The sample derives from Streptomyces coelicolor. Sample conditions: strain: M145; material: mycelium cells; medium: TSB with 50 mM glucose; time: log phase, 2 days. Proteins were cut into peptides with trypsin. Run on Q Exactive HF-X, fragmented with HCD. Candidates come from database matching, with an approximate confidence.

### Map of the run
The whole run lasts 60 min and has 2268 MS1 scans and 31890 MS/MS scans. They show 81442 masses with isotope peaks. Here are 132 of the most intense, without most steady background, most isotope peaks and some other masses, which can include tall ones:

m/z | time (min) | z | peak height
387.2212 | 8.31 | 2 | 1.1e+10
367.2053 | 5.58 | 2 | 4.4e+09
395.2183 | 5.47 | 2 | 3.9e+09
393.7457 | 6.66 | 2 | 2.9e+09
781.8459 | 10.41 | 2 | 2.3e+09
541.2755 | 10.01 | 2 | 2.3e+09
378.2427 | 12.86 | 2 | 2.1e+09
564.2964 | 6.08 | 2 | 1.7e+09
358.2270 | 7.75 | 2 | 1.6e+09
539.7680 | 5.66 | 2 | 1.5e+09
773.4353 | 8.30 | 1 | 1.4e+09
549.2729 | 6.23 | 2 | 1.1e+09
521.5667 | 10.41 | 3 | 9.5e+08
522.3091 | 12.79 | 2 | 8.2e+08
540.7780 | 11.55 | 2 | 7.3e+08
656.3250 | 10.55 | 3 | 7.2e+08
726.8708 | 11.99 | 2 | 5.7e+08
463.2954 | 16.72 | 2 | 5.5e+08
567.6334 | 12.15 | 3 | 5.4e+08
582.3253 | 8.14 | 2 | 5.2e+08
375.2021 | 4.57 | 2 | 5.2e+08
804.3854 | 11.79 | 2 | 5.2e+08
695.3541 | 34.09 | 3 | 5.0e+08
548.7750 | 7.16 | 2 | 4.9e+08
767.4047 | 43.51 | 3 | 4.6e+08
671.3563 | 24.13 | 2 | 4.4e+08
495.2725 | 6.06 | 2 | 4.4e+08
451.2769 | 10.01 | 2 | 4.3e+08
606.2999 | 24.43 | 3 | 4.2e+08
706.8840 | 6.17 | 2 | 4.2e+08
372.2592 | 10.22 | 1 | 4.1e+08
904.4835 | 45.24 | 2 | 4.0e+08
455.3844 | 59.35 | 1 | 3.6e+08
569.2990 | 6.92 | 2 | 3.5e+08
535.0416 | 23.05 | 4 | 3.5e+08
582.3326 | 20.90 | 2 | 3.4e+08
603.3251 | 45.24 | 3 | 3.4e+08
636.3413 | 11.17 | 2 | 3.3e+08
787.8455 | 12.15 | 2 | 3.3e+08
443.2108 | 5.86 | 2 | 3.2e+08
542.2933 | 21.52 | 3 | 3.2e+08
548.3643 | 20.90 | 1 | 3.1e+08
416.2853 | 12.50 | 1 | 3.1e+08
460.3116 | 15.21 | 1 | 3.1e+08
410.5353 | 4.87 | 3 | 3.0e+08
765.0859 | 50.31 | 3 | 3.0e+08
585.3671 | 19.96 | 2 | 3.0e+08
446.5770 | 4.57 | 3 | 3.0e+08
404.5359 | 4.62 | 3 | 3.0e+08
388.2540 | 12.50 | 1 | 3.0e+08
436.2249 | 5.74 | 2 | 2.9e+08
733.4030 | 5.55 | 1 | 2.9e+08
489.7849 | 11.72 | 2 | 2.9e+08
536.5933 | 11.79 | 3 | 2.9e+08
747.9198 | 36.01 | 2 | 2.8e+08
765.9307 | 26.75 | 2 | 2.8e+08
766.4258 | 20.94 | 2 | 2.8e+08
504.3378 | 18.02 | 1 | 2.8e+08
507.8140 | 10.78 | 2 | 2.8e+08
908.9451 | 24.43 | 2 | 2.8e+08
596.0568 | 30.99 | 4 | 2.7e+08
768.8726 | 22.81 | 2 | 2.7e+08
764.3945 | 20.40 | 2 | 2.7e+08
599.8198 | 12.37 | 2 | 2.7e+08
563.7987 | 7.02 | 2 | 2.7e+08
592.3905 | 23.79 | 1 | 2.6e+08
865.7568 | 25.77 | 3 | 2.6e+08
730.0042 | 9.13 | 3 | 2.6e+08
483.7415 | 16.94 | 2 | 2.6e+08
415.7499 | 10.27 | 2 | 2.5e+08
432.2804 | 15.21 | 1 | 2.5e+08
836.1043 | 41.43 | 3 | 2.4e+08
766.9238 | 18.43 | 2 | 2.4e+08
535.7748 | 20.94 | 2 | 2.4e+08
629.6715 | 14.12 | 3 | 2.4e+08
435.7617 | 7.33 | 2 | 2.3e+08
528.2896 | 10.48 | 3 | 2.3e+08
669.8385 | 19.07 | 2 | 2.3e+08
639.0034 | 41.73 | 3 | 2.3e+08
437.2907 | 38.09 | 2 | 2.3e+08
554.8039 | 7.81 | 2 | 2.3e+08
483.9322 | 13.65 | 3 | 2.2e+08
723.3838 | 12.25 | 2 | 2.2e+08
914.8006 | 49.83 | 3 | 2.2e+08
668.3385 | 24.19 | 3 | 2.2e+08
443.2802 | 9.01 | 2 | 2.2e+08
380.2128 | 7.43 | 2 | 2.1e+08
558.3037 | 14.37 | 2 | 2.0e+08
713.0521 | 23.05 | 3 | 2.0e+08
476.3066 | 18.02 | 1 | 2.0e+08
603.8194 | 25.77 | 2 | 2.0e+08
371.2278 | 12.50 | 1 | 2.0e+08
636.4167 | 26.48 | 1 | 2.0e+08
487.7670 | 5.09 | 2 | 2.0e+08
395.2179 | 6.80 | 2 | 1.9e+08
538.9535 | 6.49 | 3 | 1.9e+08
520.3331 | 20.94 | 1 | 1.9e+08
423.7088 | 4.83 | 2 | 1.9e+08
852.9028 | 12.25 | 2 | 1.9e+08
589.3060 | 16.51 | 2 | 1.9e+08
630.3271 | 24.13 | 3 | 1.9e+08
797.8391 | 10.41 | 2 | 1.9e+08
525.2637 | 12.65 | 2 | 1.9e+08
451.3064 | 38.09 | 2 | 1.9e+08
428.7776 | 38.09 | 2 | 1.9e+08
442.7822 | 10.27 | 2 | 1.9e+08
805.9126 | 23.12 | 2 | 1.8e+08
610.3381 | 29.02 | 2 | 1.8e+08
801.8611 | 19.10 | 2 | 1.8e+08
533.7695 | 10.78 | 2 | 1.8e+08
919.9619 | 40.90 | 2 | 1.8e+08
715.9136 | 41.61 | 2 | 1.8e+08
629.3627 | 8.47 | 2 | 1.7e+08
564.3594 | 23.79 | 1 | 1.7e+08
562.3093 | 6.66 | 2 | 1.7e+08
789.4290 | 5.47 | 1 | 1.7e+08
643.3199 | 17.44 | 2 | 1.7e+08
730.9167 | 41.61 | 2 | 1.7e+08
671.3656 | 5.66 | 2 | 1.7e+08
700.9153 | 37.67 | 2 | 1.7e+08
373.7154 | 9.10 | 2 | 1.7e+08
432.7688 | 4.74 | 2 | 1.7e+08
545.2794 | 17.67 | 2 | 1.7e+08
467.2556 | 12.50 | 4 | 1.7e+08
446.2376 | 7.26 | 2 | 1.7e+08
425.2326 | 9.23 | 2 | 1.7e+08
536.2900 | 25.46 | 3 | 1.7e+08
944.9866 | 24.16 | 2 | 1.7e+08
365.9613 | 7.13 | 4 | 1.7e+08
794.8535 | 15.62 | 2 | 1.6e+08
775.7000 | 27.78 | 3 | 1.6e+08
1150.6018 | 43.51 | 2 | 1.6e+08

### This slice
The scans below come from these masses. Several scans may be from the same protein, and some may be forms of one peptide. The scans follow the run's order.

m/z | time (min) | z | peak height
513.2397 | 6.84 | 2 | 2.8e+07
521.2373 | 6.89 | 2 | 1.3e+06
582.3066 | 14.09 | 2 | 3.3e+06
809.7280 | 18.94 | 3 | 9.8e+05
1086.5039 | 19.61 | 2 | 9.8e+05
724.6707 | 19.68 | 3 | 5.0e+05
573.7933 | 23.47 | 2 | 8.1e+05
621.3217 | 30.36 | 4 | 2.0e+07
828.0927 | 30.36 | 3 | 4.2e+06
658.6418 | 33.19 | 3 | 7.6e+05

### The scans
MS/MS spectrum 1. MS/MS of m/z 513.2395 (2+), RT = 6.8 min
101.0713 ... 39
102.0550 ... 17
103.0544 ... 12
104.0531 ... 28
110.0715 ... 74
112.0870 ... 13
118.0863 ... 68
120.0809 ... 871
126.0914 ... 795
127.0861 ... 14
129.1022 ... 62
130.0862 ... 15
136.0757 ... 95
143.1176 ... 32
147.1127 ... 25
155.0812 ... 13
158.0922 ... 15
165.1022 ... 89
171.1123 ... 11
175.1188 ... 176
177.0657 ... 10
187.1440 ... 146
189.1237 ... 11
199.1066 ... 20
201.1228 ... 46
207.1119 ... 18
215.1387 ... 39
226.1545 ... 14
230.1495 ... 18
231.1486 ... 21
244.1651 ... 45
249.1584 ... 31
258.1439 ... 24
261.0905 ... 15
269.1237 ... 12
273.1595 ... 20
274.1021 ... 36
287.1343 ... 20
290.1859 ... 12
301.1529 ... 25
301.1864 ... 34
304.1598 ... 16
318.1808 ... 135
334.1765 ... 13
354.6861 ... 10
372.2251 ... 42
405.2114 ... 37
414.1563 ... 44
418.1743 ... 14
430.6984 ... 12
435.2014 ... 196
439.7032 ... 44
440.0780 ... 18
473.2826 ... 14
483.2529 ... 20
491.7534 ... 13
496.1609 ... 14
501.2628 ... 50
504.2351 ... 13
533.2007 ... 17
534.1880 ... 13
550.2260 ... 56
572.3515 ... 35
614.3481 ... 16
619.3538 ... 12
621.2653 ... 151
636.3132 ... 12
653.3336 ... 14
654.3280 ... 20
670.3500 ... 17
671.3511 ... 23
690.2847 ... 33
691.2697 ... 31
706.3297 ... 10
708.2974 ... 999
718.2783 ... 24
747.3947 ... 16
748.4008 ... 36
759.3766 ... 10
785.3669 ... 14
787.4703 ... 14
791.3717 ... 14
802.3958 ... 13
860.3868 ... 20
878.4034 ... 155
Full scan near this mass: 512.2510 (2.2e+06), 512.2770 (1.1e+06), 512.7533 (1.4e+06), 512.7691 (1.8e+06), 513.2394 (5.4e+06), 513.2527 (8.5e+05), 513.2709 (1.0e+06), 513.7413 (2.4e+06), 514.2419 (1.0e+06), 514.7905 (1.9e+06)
Ions assigned: y1 +R = 175.1188; y2 +E = 304.1598; y3 +M = 435.2014; y4 +D = 550.2260; y5 +A = 621.2653; y6 +S = 708.2974; y7 +K[Acetyl] = 878.4034; y7^2 = 439.7032; b2 +FK[Acetyl] = 318.1808; b3 +S = 405.2114; y1-17 = 158.0922; y2-17 = 287.1343; y3-17 = 418.1743; y4-17 = 533.2007; y6-18 = 690.2847; y6-17 = 691.2697; y7-18 = 860.3868; y7-18^2 = 430.6984; b2-17 = 301.1529; a2 = 290.1859; parent-18^2 = 504.2351; internal K[Acetyl]S-28 = 230.1495; internal K[Acetyl]S = 258.1439; internal ME = 261.0905; internal SAD = 274.1021; immonium E = 102.0550; immonium M = 104.0531; immonium R-17 = 112.0870; immonium F = 120.0809; immonium K(ac)-17 = 126.0914; immonium K(ac) = 143.1176
Putative peptide: FK[Acetyl]SADMER [0.99]

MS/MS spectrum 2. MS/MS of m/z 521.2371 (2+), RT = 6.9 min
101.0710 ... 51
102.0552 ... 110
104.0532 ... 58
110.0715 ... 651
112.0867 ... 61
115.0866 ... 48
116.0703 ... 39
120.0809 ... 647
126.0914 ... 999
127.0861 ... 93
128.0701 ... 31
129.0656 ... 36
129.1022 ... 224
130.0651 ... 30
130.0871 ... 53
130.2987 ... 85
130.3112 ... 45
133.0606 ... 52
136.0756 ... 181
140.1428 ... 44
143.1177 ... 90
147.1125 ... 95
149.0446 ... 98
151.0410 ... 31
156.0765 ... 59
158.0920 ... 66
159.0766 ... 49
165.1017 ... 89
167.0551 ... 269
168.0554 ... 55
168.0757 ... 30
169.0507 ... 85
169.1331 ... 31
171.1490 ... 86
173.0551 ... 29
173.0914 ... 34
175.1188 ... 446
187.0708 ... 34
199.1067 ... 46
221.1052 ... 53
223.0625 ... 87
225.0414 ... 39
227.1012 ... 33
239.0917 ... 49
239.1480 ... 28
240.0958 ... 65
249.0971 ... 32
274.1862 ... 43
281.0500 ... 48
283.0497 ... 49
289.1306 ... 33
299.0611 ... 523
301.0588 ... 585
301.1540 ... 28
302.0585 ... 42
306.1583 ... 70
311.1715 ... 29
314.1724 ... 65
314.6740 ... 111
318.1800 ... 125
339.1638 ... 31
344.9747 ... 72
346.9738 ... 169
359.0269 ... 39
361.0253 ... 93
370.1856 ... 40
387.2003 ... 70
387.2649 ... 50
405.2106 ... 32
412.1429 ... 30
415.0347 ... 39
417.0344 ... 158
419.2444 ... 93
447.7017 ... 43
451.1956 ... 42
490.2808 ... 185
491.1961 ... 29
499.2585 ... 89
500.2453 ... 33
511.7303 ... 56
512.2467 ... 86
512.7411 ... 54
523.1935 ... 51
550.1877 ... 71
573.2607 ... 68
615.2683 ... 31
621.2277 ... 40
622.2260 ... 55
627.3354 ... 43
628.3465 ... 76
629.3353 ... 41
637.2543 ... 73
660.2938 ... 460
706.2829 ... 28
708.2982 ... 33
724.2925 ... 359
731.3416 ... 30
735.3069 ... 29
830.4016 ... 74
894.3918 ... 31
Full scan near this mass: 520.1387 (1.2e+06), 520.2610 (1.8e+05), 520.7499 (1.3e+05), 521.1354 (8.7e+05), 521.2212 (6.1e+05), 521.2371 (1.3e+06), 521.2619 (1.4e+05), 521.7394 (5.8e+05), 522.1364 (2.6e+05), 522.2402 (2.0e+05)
Against scan 1, this peptide measures about 16.00 Da heavier. The peaks in common include that scan's b2, b3 and y1. Moved by the same mass, divided by the ion's charge: scan 1's y3 to 451.1956, y5 to 637.2543, y6 to 724.2925, y7 to 894.3918, y7^2 to 447.7017.
Ions assigned: y1 +R = 175.1188; y3 +M[Oxidation]E = 451.1956; y5 +AD = 637.2543; y6 +S = 724.2925; y7 +K[Acetyl] = 894.3918; y7^2 = 447.7017; b2 +FK[Acetyl] = 318.1800; b3 +S = 405.2106; y1-17 = 158.0920; y6-64 = 660.2938; y6-18 = 706.2829; y7-64 = 830.4016; b2-17 = 301.1540; b3-18 = 387.2003; b5-18 = 573.2607; immonium E = 102.0552; immonium M = 104.0532; immonium R-17 = 112.0867; immonium F = 120.0809; immonium K(ac)-17 = 126.0914; immonium K(ac) = 143.1177
Putative peptide: FK[Acetyl]SADM[Oxidation]ER [0.99]

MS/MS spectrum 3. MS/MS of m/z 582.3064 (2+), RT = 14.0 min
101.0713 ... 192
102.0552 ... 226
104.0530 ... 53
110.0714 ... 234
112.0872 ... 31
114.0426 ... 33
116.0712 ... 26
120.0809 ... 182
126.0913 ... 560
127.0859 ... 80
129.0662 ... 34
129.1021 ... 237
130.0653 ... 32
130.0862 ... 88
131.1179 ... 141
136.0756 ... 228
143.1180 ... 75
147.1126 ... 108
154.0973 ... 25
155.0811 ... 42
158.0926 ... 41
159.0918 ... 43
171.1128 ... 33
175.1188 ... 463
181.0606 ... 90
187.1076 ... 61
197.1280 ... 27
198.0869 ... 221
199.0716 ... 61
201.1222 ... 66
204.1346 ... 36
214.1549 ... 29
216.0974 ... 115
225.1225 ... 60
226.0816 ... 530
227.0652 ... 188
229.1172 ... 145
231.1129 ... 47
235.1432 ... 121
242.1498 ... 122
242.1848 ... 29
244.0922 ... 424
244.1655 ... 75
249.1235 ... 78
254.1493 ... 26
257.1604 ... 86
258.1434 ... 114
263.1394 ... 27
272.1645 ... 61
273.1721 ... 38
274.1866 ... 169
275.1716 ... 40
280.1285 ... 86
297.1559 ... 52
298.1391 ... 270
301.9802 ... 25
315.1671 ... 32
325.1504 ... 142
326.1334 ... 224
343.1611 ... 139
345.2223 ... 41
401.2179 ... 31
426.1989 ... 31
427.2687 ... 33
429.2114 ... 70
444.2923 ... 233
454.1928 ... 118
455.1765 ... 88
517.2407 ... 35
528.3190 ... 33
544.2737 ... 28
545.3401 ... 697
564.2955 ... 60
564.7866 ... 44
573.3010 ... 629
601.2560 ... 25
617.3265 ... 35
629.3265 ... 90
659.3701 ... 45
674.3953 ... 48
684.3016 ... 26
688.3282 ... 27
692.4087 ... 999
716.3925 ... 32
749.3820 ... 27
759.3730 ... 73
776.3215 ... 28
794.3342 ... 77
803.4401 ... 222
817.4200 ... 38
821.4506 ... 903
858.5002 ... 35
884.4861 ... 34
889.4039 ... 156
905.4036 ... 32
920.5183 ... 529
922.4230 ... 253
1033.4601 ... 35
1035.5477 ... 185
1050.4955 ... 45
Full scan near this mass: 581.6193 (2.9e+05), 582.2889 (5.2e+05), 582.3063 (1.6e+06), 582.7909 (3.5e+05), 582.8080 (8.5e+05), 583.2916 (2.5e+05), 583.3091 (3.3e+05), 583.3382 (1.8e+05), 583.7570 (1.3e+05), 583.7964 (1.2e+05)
Ions assigned: y1 +R = 175.1188; y2 +V = 274.1866; y3 +K[Acetyl] = 444.2923; y4 +T = 545.3401; y4^2 = 273.1721; y5 +F = 692.4087; y6 +E = 821.4506; y7 +V = 920.5183; y8 +D = 1035.5477; b2 +QD = 244.0922; b3 +V = 343.1611; y1-17 = 158.0926; y2-17 = 257.1604; y3-17 = 427.2687; y4-17 = 528.3190; y5-18 = 674.3953; y6-18 = 803.4401; b2-18 = 226.0816; b2-17 = 227.0652; b3-18 = 325.1504; b3-17 = 326.1334; b4-18 = 454.1928; b4-17 = 455.1765; b5-18 = 601.2560; a1 = 101.0713; a2 = 216.0974; a3 = 315.1671; parent-18^2 = 573.3010; internal VE-28 = 201.1222; internal VE = 229.1172; internal FT-18 = 231.1129; internal FT = 249.1235; immonium E = 102.0552; immonium R-17 = 112.0872; immonium F = 120.0809; immonium K(ac)-17 = 126.0913; immonium K(ac) = 143.1180
Putative peptide: QDVEFTK[Acetyl]VR [0.99]

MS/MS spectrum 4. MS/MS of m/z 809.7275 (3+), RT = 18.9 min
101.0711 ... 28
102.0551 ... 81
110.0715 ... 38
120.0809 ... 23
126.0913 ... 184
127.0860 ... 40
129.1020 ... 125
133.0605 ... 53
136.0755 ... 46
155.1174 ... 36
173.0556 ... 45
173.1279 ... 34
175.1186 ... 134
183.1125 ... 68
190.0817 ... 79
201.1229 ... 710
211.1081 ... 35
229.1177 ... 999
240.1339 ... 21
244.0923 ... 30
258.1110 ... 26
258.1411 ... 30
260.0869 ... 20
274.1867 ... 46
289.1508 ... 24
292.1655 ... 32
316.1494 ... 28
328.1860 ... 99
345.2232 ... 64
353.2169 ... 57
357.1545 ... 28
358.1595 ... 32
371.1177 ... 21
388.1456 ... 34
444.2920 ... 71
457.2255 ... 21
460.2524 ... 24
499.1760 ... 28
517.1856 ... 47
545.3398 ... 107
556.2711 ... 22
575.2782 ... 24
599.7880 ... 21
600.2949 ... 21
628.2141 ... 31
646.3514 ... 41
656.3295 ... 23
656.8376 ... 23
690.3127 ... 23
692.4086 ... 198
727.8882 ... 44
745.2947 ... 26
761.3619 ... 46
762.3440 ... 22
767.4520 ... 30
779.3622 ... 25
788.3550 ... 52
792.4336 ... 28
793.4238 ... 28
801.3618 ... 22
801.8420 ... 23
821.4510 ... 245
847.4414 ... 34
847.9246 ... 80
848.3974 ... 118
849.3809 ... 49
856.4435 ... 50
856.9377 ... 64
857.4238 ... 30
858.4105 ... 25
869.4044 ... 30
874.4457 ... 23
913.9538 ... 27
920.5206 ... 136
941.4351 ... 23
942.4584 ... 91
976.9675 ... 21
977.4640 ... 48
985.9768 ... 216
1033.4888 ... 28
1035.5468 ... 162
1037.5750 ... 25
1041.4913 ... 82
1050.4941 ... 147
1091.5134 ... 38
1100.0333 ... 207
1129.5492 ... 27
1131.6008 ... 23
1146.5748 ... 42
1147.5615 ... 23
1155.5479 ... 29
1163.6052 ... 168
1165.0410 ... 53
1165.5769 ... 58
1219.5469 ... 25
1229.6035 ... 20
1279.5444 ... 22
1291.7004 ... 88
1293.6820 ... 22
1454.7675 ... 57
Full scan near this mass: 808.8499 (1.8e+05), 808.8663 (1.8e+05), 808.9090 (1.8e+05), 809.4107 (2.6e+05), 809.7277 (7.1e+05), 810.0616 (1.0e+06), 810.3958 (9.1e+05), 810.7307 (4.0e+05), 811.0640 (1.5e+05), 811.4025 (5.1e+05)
Compared with scan 3, the neutral mass is about 1263.56 Da heavier. Shared peaks include that scan's y1, y2, y3, y4, y5, y6, y7 and y8.
Ions assigned: y1 +R = 175.1186; y2 +V = 274.1867; y3 +K[Acetyl] = 444.2920; y4 +T = 545.3398; y5 +F = 692.4086; y6 +E = 821.4510; y7 +V = 920.5206; y8 +D = 1035.5468; y9 +Q = 1163.6052; y10 +K = 1291.7004; y10^2 = 646.3514; y11 +Y = 1454.7675; y11^2 = 727.8882; y13^2 +QE = 856.4435; y14^2 +D = 913.9538; y15^2 +G = 942.4584; y16^2 +S = 985.9768; y17^2 +E = 1050.4941; y18^2 +V = 1100.0333; b2 +VE = 229.1177; b3 +V = 328.1860; b4 +E = 457.2255; y9-17 = 1146.5748; y13-17^2 = 847.9246; y16-18^2 = 976.9675; y16-17^2 = 977.4640; y17-18^2 = 1041.4913; y18-17^2 = 1091.5134; y19-18^2 = 1155.5479; b2-18 = 211.1081; a2 = 201.1229; internal GD = 173.0556; internal DQ = 244.0923; internal SGD = 260.0869; internal YK = 292.1655; internal VES = 316.1494; internal EVE = 358.1595; internal SGDQ = 388.1456; immonium Q = 101.0711; immonium E = 102.0551; immonium F = 120.0809; immonium K(ac)-17 = 126.0913; immonium Y = 136.0755; y13^2 M+1 = 856.9377
Putative peptide: VEVESGDQEYKQDVEFTK[Acetyl]VR [0.99]

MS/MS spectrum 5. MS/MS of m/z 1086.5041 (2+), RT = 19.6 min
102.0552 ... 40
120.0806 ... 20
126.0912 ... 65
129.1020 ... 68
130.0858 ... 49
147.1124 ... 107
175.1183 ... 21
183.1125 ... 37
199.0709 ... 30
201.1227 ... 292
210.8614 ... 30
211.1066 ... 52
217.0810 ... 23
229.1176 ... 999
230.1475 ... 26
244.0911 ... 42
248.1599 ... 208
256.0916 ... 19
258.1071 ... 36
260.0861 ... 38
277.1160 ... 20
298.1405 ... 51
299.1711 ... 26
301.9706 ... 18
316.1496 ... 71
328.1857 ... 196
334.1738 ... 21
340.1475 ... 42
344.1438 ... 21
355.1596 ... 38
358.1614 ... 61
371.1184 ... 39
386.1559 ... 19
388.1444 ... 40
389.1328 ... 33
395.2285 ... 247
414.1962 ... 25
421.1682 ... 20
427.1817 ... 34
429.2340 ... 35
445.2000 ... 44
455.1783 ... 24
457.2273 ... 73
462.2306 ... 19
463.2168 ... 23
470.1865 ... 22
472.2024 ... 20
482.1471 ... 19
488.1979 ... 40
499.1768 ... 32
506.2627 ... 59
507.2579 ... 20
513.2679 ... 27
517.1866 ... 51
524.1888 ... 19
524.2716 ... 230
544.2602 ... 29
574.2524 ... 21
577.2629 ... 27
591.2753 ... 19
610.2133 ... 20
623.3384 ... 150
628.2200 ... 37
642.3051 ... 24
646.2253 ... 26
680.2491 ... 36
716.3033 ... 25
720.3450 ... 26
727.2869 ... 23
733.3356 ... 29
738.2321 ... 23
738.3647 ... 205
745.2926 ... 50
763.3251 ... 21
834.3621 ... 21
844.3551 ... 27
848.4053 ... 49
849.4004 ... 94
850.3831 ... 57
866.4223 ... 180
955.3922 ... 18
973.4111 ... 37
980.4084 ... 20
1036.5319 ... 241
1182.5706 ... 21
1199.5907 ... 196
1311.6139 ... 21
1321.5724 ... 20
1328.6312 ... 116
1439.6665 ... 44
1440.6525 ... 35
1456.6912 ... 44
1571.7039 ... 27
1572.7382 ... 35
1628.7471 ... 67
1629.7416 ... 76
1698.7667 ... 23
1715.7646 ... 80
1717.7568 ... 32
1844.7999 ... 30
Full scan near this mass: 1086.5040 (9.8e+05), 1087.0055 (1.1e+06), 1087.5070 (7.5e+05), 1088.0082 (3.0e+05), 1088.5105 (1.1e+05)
Compared with scan 4, the neutral mass is about 255.17 Da lighter. Shared peaks include that scan's b2, b3 and b4. Moved by the same mass: that scan's y10 to 1036.5319 (y8 here), y11 to 1199.5907 (y9 here).
Ions assigned: y1 +K = 147.1124; y2 +T = 248.1599; y3 +F = 395.2285; y4 +E = 524.2716; y5 +V = 623.3384; y6 +D = 738.3647; y7 +Q = 866.4223; y8 +K[Acetyl] = 1036.5319; y9 +Y = 1199.5907; y10 +E = 1328.6312; y11 +Q = 1456.6912; y12 +D = 1571.7039; y13 +G = 1628.7471; y14 +S = 1715.7646; y15 +E = 1844.7999; b2 +VE = 229.1176; b3 +V = 328.1857; b4 +E = 457.2273; b5 +S = 544.2602; b7 +GD = 716.3033; b9 +QE = 973.4111; y1-18 = 129.1020; y1-17 = 130.0858; y2-18 = 230.1475; y4-18 = 506.2627; y7-18 = 848.4053; y7-17 = 849.4004; y9-17 = 1182.5706; y10-17 = 1311.6139; y11-17 = 1439.6665; b2-18 = 211.1066; b9-18 = 955.3922; a2 = 201.1227; a4 = 429.2340; internal ES-18 = 199.0709; internal ES = 217.0810; internal DQ = 244.0911; internal QE = 258.1071; internal SGD = 260.0861; internal EF = 277.1160; internal VES-18 = 298.1405; internal K[Acetyl]Q = 299.1711; internal VES = 316.1496; internal YK[Acetyl] = 334.1738; internal EVE-18 = 340.1475; internal DVE = 344.1438; internal EVE = 358.1614; internal SGDQ = 388.1444; internal K[Acetyl]QD = 414.1962; internal QEY = 421.1682; internal YK[Acetyl]Q = 462.2306; internal EYK[Acetyl] = 463.2168; internal QDVE = 472.2024; internal K[Acetyl]QDV = 513.2679; internal YK[Acetyl]QD = 577.2629; internal QEYK[Acetyl] = 591.2753; immonium E = 102.0552; immonium F = 120.0806; immonium K(ac)-17 = 126.0912; y13 M+1 = 1629.7416
Putative peptide: VEVESGDQEYK[Acetyl]QDVEFTK [0.99]

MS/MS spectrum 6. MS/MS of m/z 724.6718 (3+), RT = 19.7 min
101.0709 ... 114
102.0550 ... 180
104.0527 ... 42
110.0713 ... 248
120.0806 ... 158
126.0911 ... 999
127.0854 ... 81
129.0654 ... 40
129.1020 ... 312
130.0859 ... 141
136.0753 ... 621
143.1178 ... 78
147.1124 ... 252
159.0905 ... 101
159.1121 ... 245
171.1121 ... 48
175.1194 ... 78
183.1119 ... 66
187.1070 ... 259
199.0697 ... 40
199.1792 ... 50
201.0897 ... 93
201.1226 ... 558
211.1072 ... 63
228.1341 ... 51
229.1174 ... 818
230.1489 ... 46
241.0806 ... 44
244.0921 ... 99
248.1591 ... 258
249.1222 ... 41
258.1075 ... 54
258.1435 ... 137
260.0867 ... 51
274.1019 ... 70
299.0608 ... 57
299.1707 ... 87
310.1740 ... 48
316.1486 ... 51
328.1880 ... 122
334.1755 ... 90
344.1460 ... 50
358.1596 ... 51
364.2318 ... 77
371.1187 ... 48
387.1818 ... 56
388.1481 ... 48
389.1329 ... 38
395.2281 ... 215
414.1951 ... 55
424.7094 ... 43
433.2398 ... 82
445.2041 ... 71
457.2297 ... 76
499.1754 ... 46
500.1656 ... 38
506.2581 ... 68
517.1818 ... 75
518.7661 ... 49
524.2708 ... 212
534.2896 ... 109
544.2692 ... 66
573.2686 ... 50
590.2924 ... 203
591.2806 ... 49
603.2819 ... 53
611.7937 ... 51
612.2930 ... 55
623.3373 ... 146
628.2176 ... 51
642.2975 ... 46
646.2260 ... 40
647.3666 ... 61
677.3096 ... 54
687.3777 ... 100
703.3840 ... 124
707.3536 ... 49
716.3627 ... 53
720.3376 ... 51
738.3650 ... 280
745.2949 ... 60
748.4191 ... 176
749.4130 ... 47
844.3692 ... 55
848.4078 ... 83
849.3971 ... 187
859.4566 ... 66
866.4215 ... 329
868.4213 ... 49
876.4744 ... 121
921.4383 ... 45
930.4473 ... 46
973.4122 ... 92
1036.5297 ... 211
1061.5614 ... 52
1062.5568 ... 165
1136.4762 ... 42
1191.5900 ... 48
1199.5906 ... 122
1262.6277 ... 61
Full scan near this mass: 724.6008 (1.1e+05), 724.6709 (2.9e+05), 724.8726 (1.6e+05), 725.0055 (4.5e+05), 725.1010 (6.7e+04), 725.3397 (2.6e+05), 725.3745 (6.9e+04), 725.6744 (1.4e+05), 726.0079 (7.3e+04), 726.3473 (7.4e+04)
Same neutral mass as scan 5, at another charge and at about the same time. Recurring here: scan 5's y2, y3, y4, y5, y6, y7, y8 and y9.
Ions assigned: y1 +K = 147.1124; y2 +T = 248.1591; y3 +F = 395.2281; y4 +E = 524.2708; y5 +V = 623.3373; y6 +D = 738.3650; y7 +Q = 866.4215; y8 +K[Acetyl] = 1036.5297; y8^2 = 518.7661; y9 +Y = 1199.5906; b2 +VE = 229.1174; b3 +V = 328.1880; b4 +E = 457.2297; b5 +S = 544.2692; b8 +GDQ = 844.3692; b9 +E = 973.4122; b10 +Y = 1136.4762; y1-18 = 129.1020; y1-17 = 130.0859; y2-18 = 230.1489; y4-18 = 506.2581; y7-18 = 848.4078; y7-17 = 849.3971; y7-18^2 = 424.7094; y11-17^2 = 720.3376; b2-18 = 211.1072; b3-18 = 310.1740; a2 = 201.1226; internal DQ = 244.0921; internal FT = 249.1222; internal QE = 258.1075; internal SGD = 260.0867; internal ESG = 274.1019; internal K[Acetyl]Q = 299.1707; internal VES = 316.1486; internal YK[Acetyl] = 334.1755; internal DVE = 344.1460; internal EVE = 358.1596; internal SGDQ = 388.1481; internal K[Acetyl]QD = 414.1951; internal QEYK[Acetyl] = 591.2806; immonium Q = 101.0709; immonium E = 102.0550; immonium F = 120.0806; immonium K(ac)-17 = 126.0911; immonium Y = 136.0753; immonium K(ac) = 143.1178
Putative peptide: VEVESGDQEYK[Acetyl]QDVEFTK [0.99]

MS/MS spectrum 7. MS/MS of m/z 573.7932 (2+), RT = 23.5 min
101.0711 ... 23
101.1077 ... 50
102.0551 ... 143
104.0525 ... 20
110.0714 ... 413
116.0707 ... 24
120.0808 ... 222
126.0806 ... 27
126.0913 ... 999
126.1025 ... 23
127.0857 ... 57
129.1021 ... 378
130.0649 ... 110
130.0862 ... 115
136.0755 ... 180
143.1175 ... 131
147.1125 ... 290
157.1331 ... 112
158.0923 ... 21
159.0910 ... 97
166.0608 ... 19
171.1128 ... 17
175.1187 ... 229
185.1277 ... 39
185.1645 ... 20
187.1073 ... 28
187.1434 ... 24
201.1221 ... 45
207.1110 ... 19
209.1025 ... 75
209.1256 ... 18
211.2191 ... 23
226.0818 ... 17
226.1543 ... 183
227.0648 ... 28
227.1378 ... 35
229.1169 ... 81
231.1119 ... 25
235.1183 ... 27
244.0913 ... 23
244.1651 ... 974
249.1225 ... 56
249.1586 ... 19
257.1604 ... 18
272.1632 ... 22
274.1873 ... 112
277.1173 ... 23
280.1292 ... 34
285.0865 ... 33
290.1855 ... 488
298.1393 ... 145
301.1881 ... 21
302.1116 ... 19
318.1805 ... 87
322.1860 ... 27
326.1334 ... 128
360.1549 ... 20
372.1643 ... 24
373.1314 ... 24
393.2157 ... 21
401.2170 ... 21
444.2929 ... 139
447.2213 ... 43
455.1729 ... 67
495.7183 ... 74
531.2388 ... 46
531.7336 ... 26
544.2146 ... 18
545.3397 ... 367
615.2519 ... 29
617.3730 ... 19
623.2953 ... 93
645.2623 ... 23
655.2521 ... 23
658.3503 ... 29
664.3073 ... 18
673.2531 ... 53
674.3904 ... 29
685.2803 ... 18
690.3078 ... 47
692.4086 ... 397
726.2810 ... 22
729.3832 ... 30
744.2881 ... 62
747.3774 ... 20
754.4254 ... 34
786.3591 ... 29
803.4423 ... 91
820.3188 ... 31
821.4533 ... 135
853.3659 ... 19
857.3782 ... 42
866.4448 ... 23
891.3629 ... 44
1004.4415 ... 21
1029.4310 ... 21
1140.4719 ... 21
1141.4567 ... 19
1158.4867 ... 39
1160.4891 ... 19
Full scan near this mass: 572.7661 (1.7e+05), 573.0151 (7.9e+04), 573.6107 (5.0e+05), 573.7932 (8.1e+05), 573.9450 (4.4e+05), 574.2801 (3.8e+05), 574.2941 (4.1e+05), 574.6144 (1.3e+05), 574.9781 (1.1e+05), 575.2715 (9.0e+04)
Against scan 3, the neutral mass is about 17.03 Da lighter. The peaks in common include that scan's y1, y2, y3, y4, y5 and y6. Shifted by that mass: that scan's b2 to 227.0648, b3 to 326.1334.
Ions assigned: y1 +R = 175.1187; y2 +V = 274.1873; y3 +K[Acetyl] = 444.2929; y4 +T = 545.3397; y5 +F = 692.4086; y6 +E = 821.4533; b2 +[Gln->pyro-Glu]-QD = 227.0648; b3 +V = 326.1334; b4 +E = 455.1729; y1-17 = 158.0923; y2-17 = 257.1604; y6-18 = 803.4423; b6-18 = 685.2803; a3 = 298.1393; immonium Q = 101.0711; immonium E = 102.0551; immonium F = 120.0808; immonium K(ac)-17 = 126.0913; immonium K(ac) = 143.1175
Putative peptide: [Gln->pyro-Glu]-QDVEFTK[Acetyl]VR [0.99]

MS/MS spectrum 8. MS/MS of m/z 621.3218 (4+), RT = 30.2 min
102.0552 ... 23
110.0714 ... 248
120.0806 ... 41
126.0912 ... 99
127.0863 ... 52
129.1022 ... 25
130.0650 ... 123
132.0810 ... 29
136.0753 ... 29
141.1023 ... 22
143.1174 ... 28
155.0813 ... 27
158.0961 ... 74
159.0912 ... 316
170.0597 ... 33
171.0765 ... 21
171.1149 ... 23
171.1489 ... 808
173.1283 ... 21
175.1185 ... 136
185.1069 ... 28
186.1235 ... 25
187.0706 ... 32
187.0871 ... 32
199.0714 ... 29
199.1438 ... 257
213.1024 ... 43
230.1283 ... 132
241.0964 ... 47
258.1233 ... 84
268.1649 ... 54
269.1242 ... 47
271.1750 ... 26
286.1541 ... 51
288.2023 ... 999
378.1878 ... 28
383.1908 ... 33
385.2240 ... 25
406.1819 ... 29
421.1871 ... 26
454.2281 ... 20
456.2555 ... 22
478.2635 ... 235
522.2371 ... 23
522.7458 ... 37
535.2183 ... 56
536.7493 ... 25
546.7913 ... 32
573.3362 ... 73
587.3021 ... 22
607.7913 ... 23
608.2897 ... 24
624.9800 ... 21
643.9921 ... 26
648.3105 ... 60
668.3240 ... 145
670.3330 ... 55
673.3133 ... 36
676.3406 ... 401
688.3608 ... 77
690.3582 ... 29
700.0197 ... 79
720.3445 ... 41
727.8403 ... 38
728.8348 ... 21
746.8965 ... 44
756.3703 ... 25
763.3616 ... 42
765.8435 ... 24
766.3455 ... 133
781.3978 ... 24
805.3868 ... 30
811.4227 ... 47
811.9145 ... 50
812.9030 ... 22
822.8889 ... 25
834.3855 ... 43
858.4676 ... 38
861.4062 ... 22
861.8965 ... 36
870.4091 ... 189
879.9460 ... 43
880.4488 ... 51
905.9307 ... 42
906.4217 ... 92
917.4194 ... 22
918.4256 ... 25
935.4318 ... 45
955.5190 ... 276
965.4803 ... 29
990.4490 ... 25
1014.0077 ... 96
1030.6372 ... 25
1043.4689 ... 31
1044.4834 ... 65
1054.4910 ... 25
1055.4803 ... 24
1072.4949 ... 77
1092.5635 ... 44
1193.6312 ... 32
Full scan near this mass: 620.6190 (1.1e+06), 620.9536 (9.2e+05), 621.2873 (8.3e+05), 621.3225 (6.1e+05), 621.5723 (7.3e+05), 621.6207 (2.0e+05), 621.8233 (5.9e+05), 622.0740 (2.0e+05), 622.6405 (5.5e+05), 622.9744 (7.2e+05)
Ions assigned: y1 +R = 175.1185; y2 +L = 288.2023; y5 +AVD = 573.3362; y6 +D = 688.3608; y7 +K[Acetyl] = 858.4676; y8 +P = 955.5190; y8^2 = 478.2635; y9^2 +H = 546.7913; y10 +T = 1193.6312; y11^2 +W = 690.3582; y12^2 +L = 746.8965; y13^2 +E = 811.4227; y14^2 +H = 879.9460; y15^3 +N = 624.9800; y16^2 +G = 965.4803; y16^3 = 643.9921; y17^2 +P = 1014.0077; y17^3 = 676.3406; y18^3 +A = 700.0197; b2 +VV = 199.1438; b3 +W = 385.2240; b4 +A = 456.2555; b14^2 = 812.9030; y2-17 = 271.1750; a2 = 171.1489; internal PG-28 = 127.0863; internal PG = 155.0813; internal DA = 187.0706; internal WA-28 = 230.1283; internal WA = 258.1233; internal PK[Acetyl] = 268.1649; internal PGN = 269.1242; internal VW = 286.1541; internal PK[Acetyl]D = 383.1908; internal PGNH = 406.1819; internal PK[Acetyl]DA = 454.2281; internal PGNHEL = 648.3105; internal PK[Acetyl]DAVD = 668.3240; immonium E = 102.0552; immonium H = 110.0714; immonium K(ac)-17 = 126.0912; immonium K(ac) = 143.1174; immonium W = 159.0912; y14^2 M+1 = 880.4488
Putative peptide: VVWAPGNHELWTHPK[Acetyl]DAVDLR [0.99]

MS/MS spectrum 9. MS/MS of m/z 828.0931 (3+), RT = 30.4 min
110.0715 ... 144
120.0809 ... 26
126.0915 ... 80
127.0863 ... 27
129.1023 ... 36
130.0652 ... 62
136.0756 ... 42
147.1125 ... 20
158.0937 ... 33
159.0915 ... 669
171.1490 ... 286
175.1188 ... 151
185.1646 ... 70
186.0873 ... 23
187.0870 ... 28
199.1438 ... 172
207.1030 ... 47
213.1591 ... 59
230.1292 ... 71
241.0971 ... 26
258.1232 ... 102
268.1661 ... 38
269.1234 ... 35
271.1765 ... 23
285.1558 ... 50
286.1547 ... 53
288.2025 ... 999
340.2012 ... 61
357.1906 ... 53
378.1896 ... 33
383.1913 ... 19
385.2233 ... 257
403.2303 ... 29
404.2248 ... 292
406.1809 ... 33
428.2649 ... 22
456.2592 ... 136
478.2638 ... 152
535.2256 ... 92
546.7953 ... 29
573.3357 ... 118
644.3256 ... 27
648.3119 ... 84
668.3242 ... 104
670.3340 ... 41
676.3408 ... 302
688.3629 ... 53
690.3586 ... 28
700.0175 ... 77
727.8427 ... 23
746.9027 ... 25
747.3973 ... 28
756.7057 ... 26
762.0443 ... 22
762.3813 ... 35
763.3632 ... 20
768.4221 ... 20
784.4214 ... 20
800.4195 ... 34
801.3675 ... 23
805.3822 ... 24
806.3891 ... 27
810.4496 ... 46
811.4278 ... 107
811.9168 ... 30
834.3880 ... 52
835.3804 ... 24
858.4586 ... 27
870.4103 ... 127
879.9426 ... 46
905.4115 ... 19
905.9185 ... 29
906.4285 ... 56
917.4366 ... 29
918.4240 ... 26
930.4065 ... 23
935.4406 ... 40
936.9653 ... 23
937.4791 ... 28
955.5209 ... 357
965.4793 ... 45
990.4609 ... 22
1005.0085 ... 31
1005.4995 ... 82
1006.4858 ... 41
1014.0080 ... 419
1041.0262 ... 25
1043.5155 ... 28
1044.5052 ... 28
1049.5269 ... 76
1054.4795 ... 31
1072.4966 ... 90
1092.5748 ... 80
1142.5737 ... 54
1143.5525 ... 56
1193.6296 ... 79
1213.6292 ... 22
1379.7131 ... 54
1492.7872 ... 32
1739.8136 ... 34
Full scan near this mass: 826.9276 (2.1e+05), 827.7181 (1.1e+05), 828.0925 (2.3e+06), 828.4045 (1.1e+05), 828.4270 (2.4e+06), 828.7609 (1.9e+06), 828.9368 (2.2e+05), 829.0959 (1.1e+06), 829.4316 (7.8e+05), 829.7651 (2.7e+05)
Same neutral mass as scan 8, in a different charge state and at about the same time. The peaks in common include scan 8's y10, y11^2, y12^2, y13^2, y14^2, y16^2, y17^2 and y18^3.
Ions assigned: y1 +R = 175.1188; y2 +L = 288.2025; y3 +D = 403.2303; y5 +AV = 573.3357; y6 +D = 688.3629; y7 +K[Acetyl] = 858.4586; y8 +P = 955.5209; y8^2 = 478.2638; y9 +H = 1092.5748; y9^2 = 546.7953; y10 +T = 1193.6296; y11 +W = 1379.7131; y11^2 = 690.3586; y12 +L = 1492.7872; y12^2 = 746.9027; y13^2 +E = 811.4278; y14^2 +H = 879.9426; y15^2 +N = 936.9653; y16^2 +G = 965.4793; y17^2 +P = 1014.0080; y18^2 +A = 1049.5269; y18^3 = 700.0175; y19^2 +W = 1142.5737; y19^3 = 762.0443; b2 +VV = 199.1438; b3 +W = 385.2233; b4 +A = 456.2592; y1-17 = 158.0937; y2-17 = 271.1765; y17-18^2 = 1005.0085; y17-17^2 = 1005.4995; y18-17^2 = 1041.0262; a2 = 171.1490; a4 = 428.2649; internal WA-28 = 230.1292; internal WA = 258.1232; internal PK[Acetyl] = 268.1661; internal PGN = 269.1234; internal VW = 286.1547; internal VWA = 357.1906; internal PK[Acetyl]D = 383.1913; internal PGNH = 406.1809; internal PGNHE = 535.2256; internal PGNHEL = 648.3119; internal PK[Acetyl]DAVD = 668.3242; immonium H = 110.0715; immonium K(ac)-17 = 126.0915; immonium W = 159.0915; y19^3 M+1 = 762.3813
Putative peptide: VVWAPGNHELWTHPK[Acetyl]DAVDLR [0.99]

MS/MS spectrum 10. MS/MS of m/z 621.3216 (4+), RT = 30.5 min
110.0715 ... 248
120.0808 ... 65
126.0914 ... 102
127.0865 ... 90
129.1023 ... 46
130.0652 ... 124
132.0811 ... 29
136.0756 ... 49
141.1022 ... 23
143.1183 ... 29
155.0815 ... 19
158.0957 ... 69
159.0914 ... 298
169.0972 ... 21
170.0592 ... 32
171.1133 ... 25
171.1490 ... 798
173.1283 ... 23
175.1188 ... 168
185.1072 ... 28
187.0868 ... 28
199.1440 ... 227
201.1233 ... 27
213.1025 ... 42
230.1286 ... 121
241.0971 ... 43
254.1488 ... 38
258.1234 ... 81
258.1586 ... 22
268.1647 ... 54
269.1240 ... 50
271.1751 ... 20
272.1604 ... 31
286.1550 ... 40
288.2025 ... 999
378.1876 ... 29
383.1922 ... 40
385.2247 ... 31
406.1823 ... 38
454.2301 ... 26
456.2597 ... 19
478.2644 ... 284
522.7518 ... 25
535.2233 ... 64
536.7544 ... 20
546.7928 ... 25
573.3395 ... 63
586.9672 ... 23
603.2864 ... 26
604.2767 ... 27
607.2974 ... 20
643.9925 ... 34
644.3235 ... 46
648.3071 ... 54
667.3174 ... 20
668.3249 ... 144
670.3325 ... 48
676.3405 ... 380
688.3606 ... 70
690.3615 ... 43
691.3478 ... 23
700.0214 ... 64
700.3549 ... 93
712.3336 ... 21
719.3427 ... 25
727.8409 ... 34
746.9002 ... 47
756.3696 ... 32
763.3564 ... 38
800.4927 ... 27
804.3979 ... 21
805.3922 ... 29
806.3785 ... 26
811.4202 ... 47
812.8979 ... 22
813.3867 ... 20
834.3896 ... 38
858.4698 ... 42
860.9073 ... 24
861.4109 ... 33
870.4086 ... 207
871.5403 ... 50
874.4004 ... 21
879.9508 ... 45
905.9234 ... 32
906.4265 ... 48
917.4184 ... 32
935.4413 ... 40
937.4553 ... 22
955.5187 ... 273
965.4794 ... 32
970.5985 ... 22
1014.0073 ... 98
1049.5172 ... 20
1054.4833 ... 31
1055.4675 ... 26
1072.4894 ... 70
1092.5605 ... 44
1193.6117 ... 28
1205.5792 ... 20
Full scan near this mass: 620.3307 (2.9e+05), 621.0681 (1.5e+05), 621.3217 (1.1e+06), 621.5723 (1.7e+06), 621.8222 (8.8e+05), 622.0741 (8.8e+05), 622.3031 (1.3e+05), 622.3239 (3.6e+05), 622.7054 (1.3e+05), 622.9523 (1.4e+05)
Same neutral mass as scan 9, at another charge and at about the same time. The peaks in common include scan 9's y11^2, y12^2, y13^2, y14^2, y16^2, y17^2, y18^2 and y18^3.
Ions assigned: y1 +R = 175.1188; y2 +L = 288.2025; y5 +AVD = 573.3395; y6 +D = 688.3606; y7 +K[Acetyl] = 858.4698; y8 +P = 955.5187; y8^2 = 478.2644; y9^2 +H = 546.7928; y10 +T = 1193.6117; y11^2 +W = 690.3615; y12^2 +L = 746.9002; y13^2 +E = 811.4202; y14^2 +H = 879.9508; y14^3 = 586.9672; y16^2 +GN = 965.4794; y16^3 = 643.9925; y17^2 +P = 1014.0073; y17^3 = 676.3405; y18^2 +A = 1049.5172; y18^3 = 700.0214; b2 +VV = 199.1440; b3 +W = 385.2247; b4 +A = 456.2597; b14^2 = 812.8979; y2-17 = 271.1751; b14-17^2 = 804.3979; a2 = 171.1490; internal PG-28 = 127.0865; internal AP-28 = 141.1022; internal PG = 155.0815; internal AP = 169.0972; internal AV = 171.1133; internal WA-28 = 230.1286; internal WA = 258.1234; internal VW-28 = 258.1586; internal PK[Acetyl] = 268.1647; internal PGN = 269.1240; internal VW = 286.1550; internal PK[Acetyl]D = 383.1922; internal PGNH = 406.1823; internal PK[Acetyl]DA = 454.2301; internal PGNHE = 535.2233; internal PGNHEL = 648.3071; internal PK[Acetyl]DAVD = 668.3249; immonium H = 110.0715; immonium K(ac)-17 = 126.0914; immonium K(ac) = 143.1183; immonium W = 159.0914; y16^3 M+1 = 644.3235; y18^3 M+1 = 700.3549
Putative peptide: VVWAPGNHELWTHPK[Acetyl]DAVDLR [0.99]

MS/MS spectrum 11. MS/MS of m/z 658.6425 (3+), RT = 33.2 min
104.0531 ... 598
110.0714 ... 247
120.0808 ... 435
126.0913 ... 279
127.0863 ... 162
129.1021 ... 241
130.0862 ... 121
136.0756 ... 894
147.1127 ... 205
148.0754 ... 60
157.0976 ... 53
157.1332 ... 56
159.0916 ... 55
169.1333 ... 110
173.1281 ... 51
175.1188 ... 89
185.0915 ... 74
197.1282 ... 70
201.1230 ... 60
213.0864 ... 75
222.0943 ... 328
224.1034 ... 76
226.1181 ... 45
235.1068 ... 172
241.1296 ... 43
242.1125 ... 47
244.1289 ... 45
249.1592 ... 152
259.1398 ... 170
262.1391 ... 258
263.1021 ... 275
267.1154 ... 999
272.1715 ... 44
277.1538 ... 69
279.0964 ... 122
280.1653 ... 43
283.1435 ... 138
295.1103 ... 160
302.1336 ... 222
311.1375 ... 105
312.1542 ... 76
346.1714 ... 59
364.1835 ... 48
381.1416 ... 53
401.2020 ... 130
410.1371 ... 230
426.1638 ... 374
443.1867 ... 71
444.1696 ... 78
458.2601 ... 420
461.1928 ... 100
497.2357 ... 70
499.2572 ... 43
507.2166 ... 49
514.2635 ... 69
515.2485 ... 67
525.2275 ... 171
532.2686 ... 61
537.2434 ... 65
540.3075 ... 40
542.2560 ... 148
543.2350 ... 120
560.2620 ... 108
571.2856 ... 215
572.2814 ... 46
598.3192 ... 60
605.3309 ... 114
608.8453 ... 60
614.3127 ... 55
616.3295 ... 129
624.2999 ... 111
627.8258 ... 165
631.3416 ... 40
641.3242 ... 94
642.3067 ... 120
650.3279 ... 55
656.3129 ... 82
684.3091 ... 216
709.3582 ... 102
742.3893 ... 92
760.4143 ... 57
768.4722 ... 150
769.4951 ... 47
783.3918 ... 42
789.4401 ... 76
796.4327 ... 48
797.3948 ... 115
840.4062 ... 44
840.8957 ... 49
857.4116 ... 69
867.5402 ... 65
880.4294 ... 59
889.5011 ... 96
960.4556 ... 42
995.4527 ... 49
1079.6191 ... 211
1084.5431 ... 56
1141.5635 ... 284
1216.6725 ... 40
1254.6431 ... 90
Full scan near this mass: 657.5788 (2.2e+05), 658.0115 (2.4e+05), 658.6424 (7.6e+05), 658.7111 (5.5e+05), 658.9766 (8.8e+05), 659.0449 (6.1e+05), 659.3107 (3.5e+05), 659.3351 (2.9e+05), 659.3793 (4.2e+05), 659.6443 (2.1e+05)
Ions assigned: y1 +K = 147.1127; y2 +D = 262.1391; y4 +PV = 458.2601; y5 +F = 605.3309; y6 +H = 742.3893; y7 +D = 857.4116; y8^2 +K[Acetyl] = 514.2635; y9 +G = 1084.5431; y10 +G = 1141.5635; y10^2 = 571.2856; y11 +L = 1254.6431; y11^2 = 627.8258; y12^2 +Y = 709.3582; y14^2 +DF = 840.4062; b2 +MY = 295.1103; b3 +D = 410.1371; y1-18 = 129.1021; y1-17 = 130.0862; y2-18 = 244.1289; a2 = 267.1154; internal PV-28 = 169.1333; internal PV = 197.1282; internal DF-28 = 235.1068; internal YL-28 = 249.1592; internal DF = 263.1021; internal YL = 277.1538; internal YD = 279.0964; internal FY-28 = 283.1435; internal FY = 311.1375; internal PVD = 312.1542; internal YDF = 426.1638; immonium M = 104.0531; immonium H = 110.0714; immonium F = 120.0808; immonium K(ac)-17 = 126.0913; immonium Y = 136.0756
Putative peptide: MYDFYLGGK[Acetyl]DHFPVDK [0.99]

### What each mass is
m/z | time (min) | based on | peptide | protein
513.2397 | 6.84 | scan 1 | FK[Acetyl]SADMER | Secreted protein (Q8CK18)
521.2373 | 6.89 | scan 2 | FK[Acetyl]SADM[Oxidation]ER | Secreted protein (Q8CK18)
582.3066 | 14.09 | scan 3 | QDVEFTK[Acetyl]VR | Secreted protein (Q8CK18)
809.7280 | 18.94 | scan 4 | VEVESGDQEYKQDVEFTK[Acetyl]VR | Secreted protein (Q8CK18)
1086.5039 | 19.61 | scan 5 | VEVESGDQEYK[Acetyl]QDVEFTK | Secreted protein (Q8CK18)
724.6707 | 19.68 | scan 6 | VEVESGDQEYK[Acetyl]QDVEFTK | Secreted protein (Q8CK18)
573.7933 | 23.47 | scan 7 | [Gln->pyro-Glu]-QDVEFTK[Acetyl]VR | Secreted protein (Q8CK18)
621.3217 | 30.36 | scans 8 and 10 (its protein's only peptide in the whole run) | VVWAPGNHELWTHPK[Acetyl]DAVDLR | Calcineurin-like phosphoesterase domain-containing protein (O88028) (rests on one peptide)
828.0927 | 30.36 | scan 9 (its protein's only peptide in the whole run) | VVWAPGNHELWTHPK[Acetyl]DAVDLR | Calcineurin-like phosphoesterase domain-containing protein (O88028) (rests on one peptide)
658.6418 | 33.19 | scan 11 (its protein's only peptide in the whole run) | MYDFYLGGK[Acetyl]DHFPVDK | SAM-dependent methyltransferase (Q9F3E0) (rests on one peptide)

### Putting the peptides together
- Scans 1, 2, 3, 4, 5, 6 and 7: 4 peptides of Secreted protein (SCO1793, Q8CK18). These scans cover residues 58-77 and 159-166 of its 260 residues.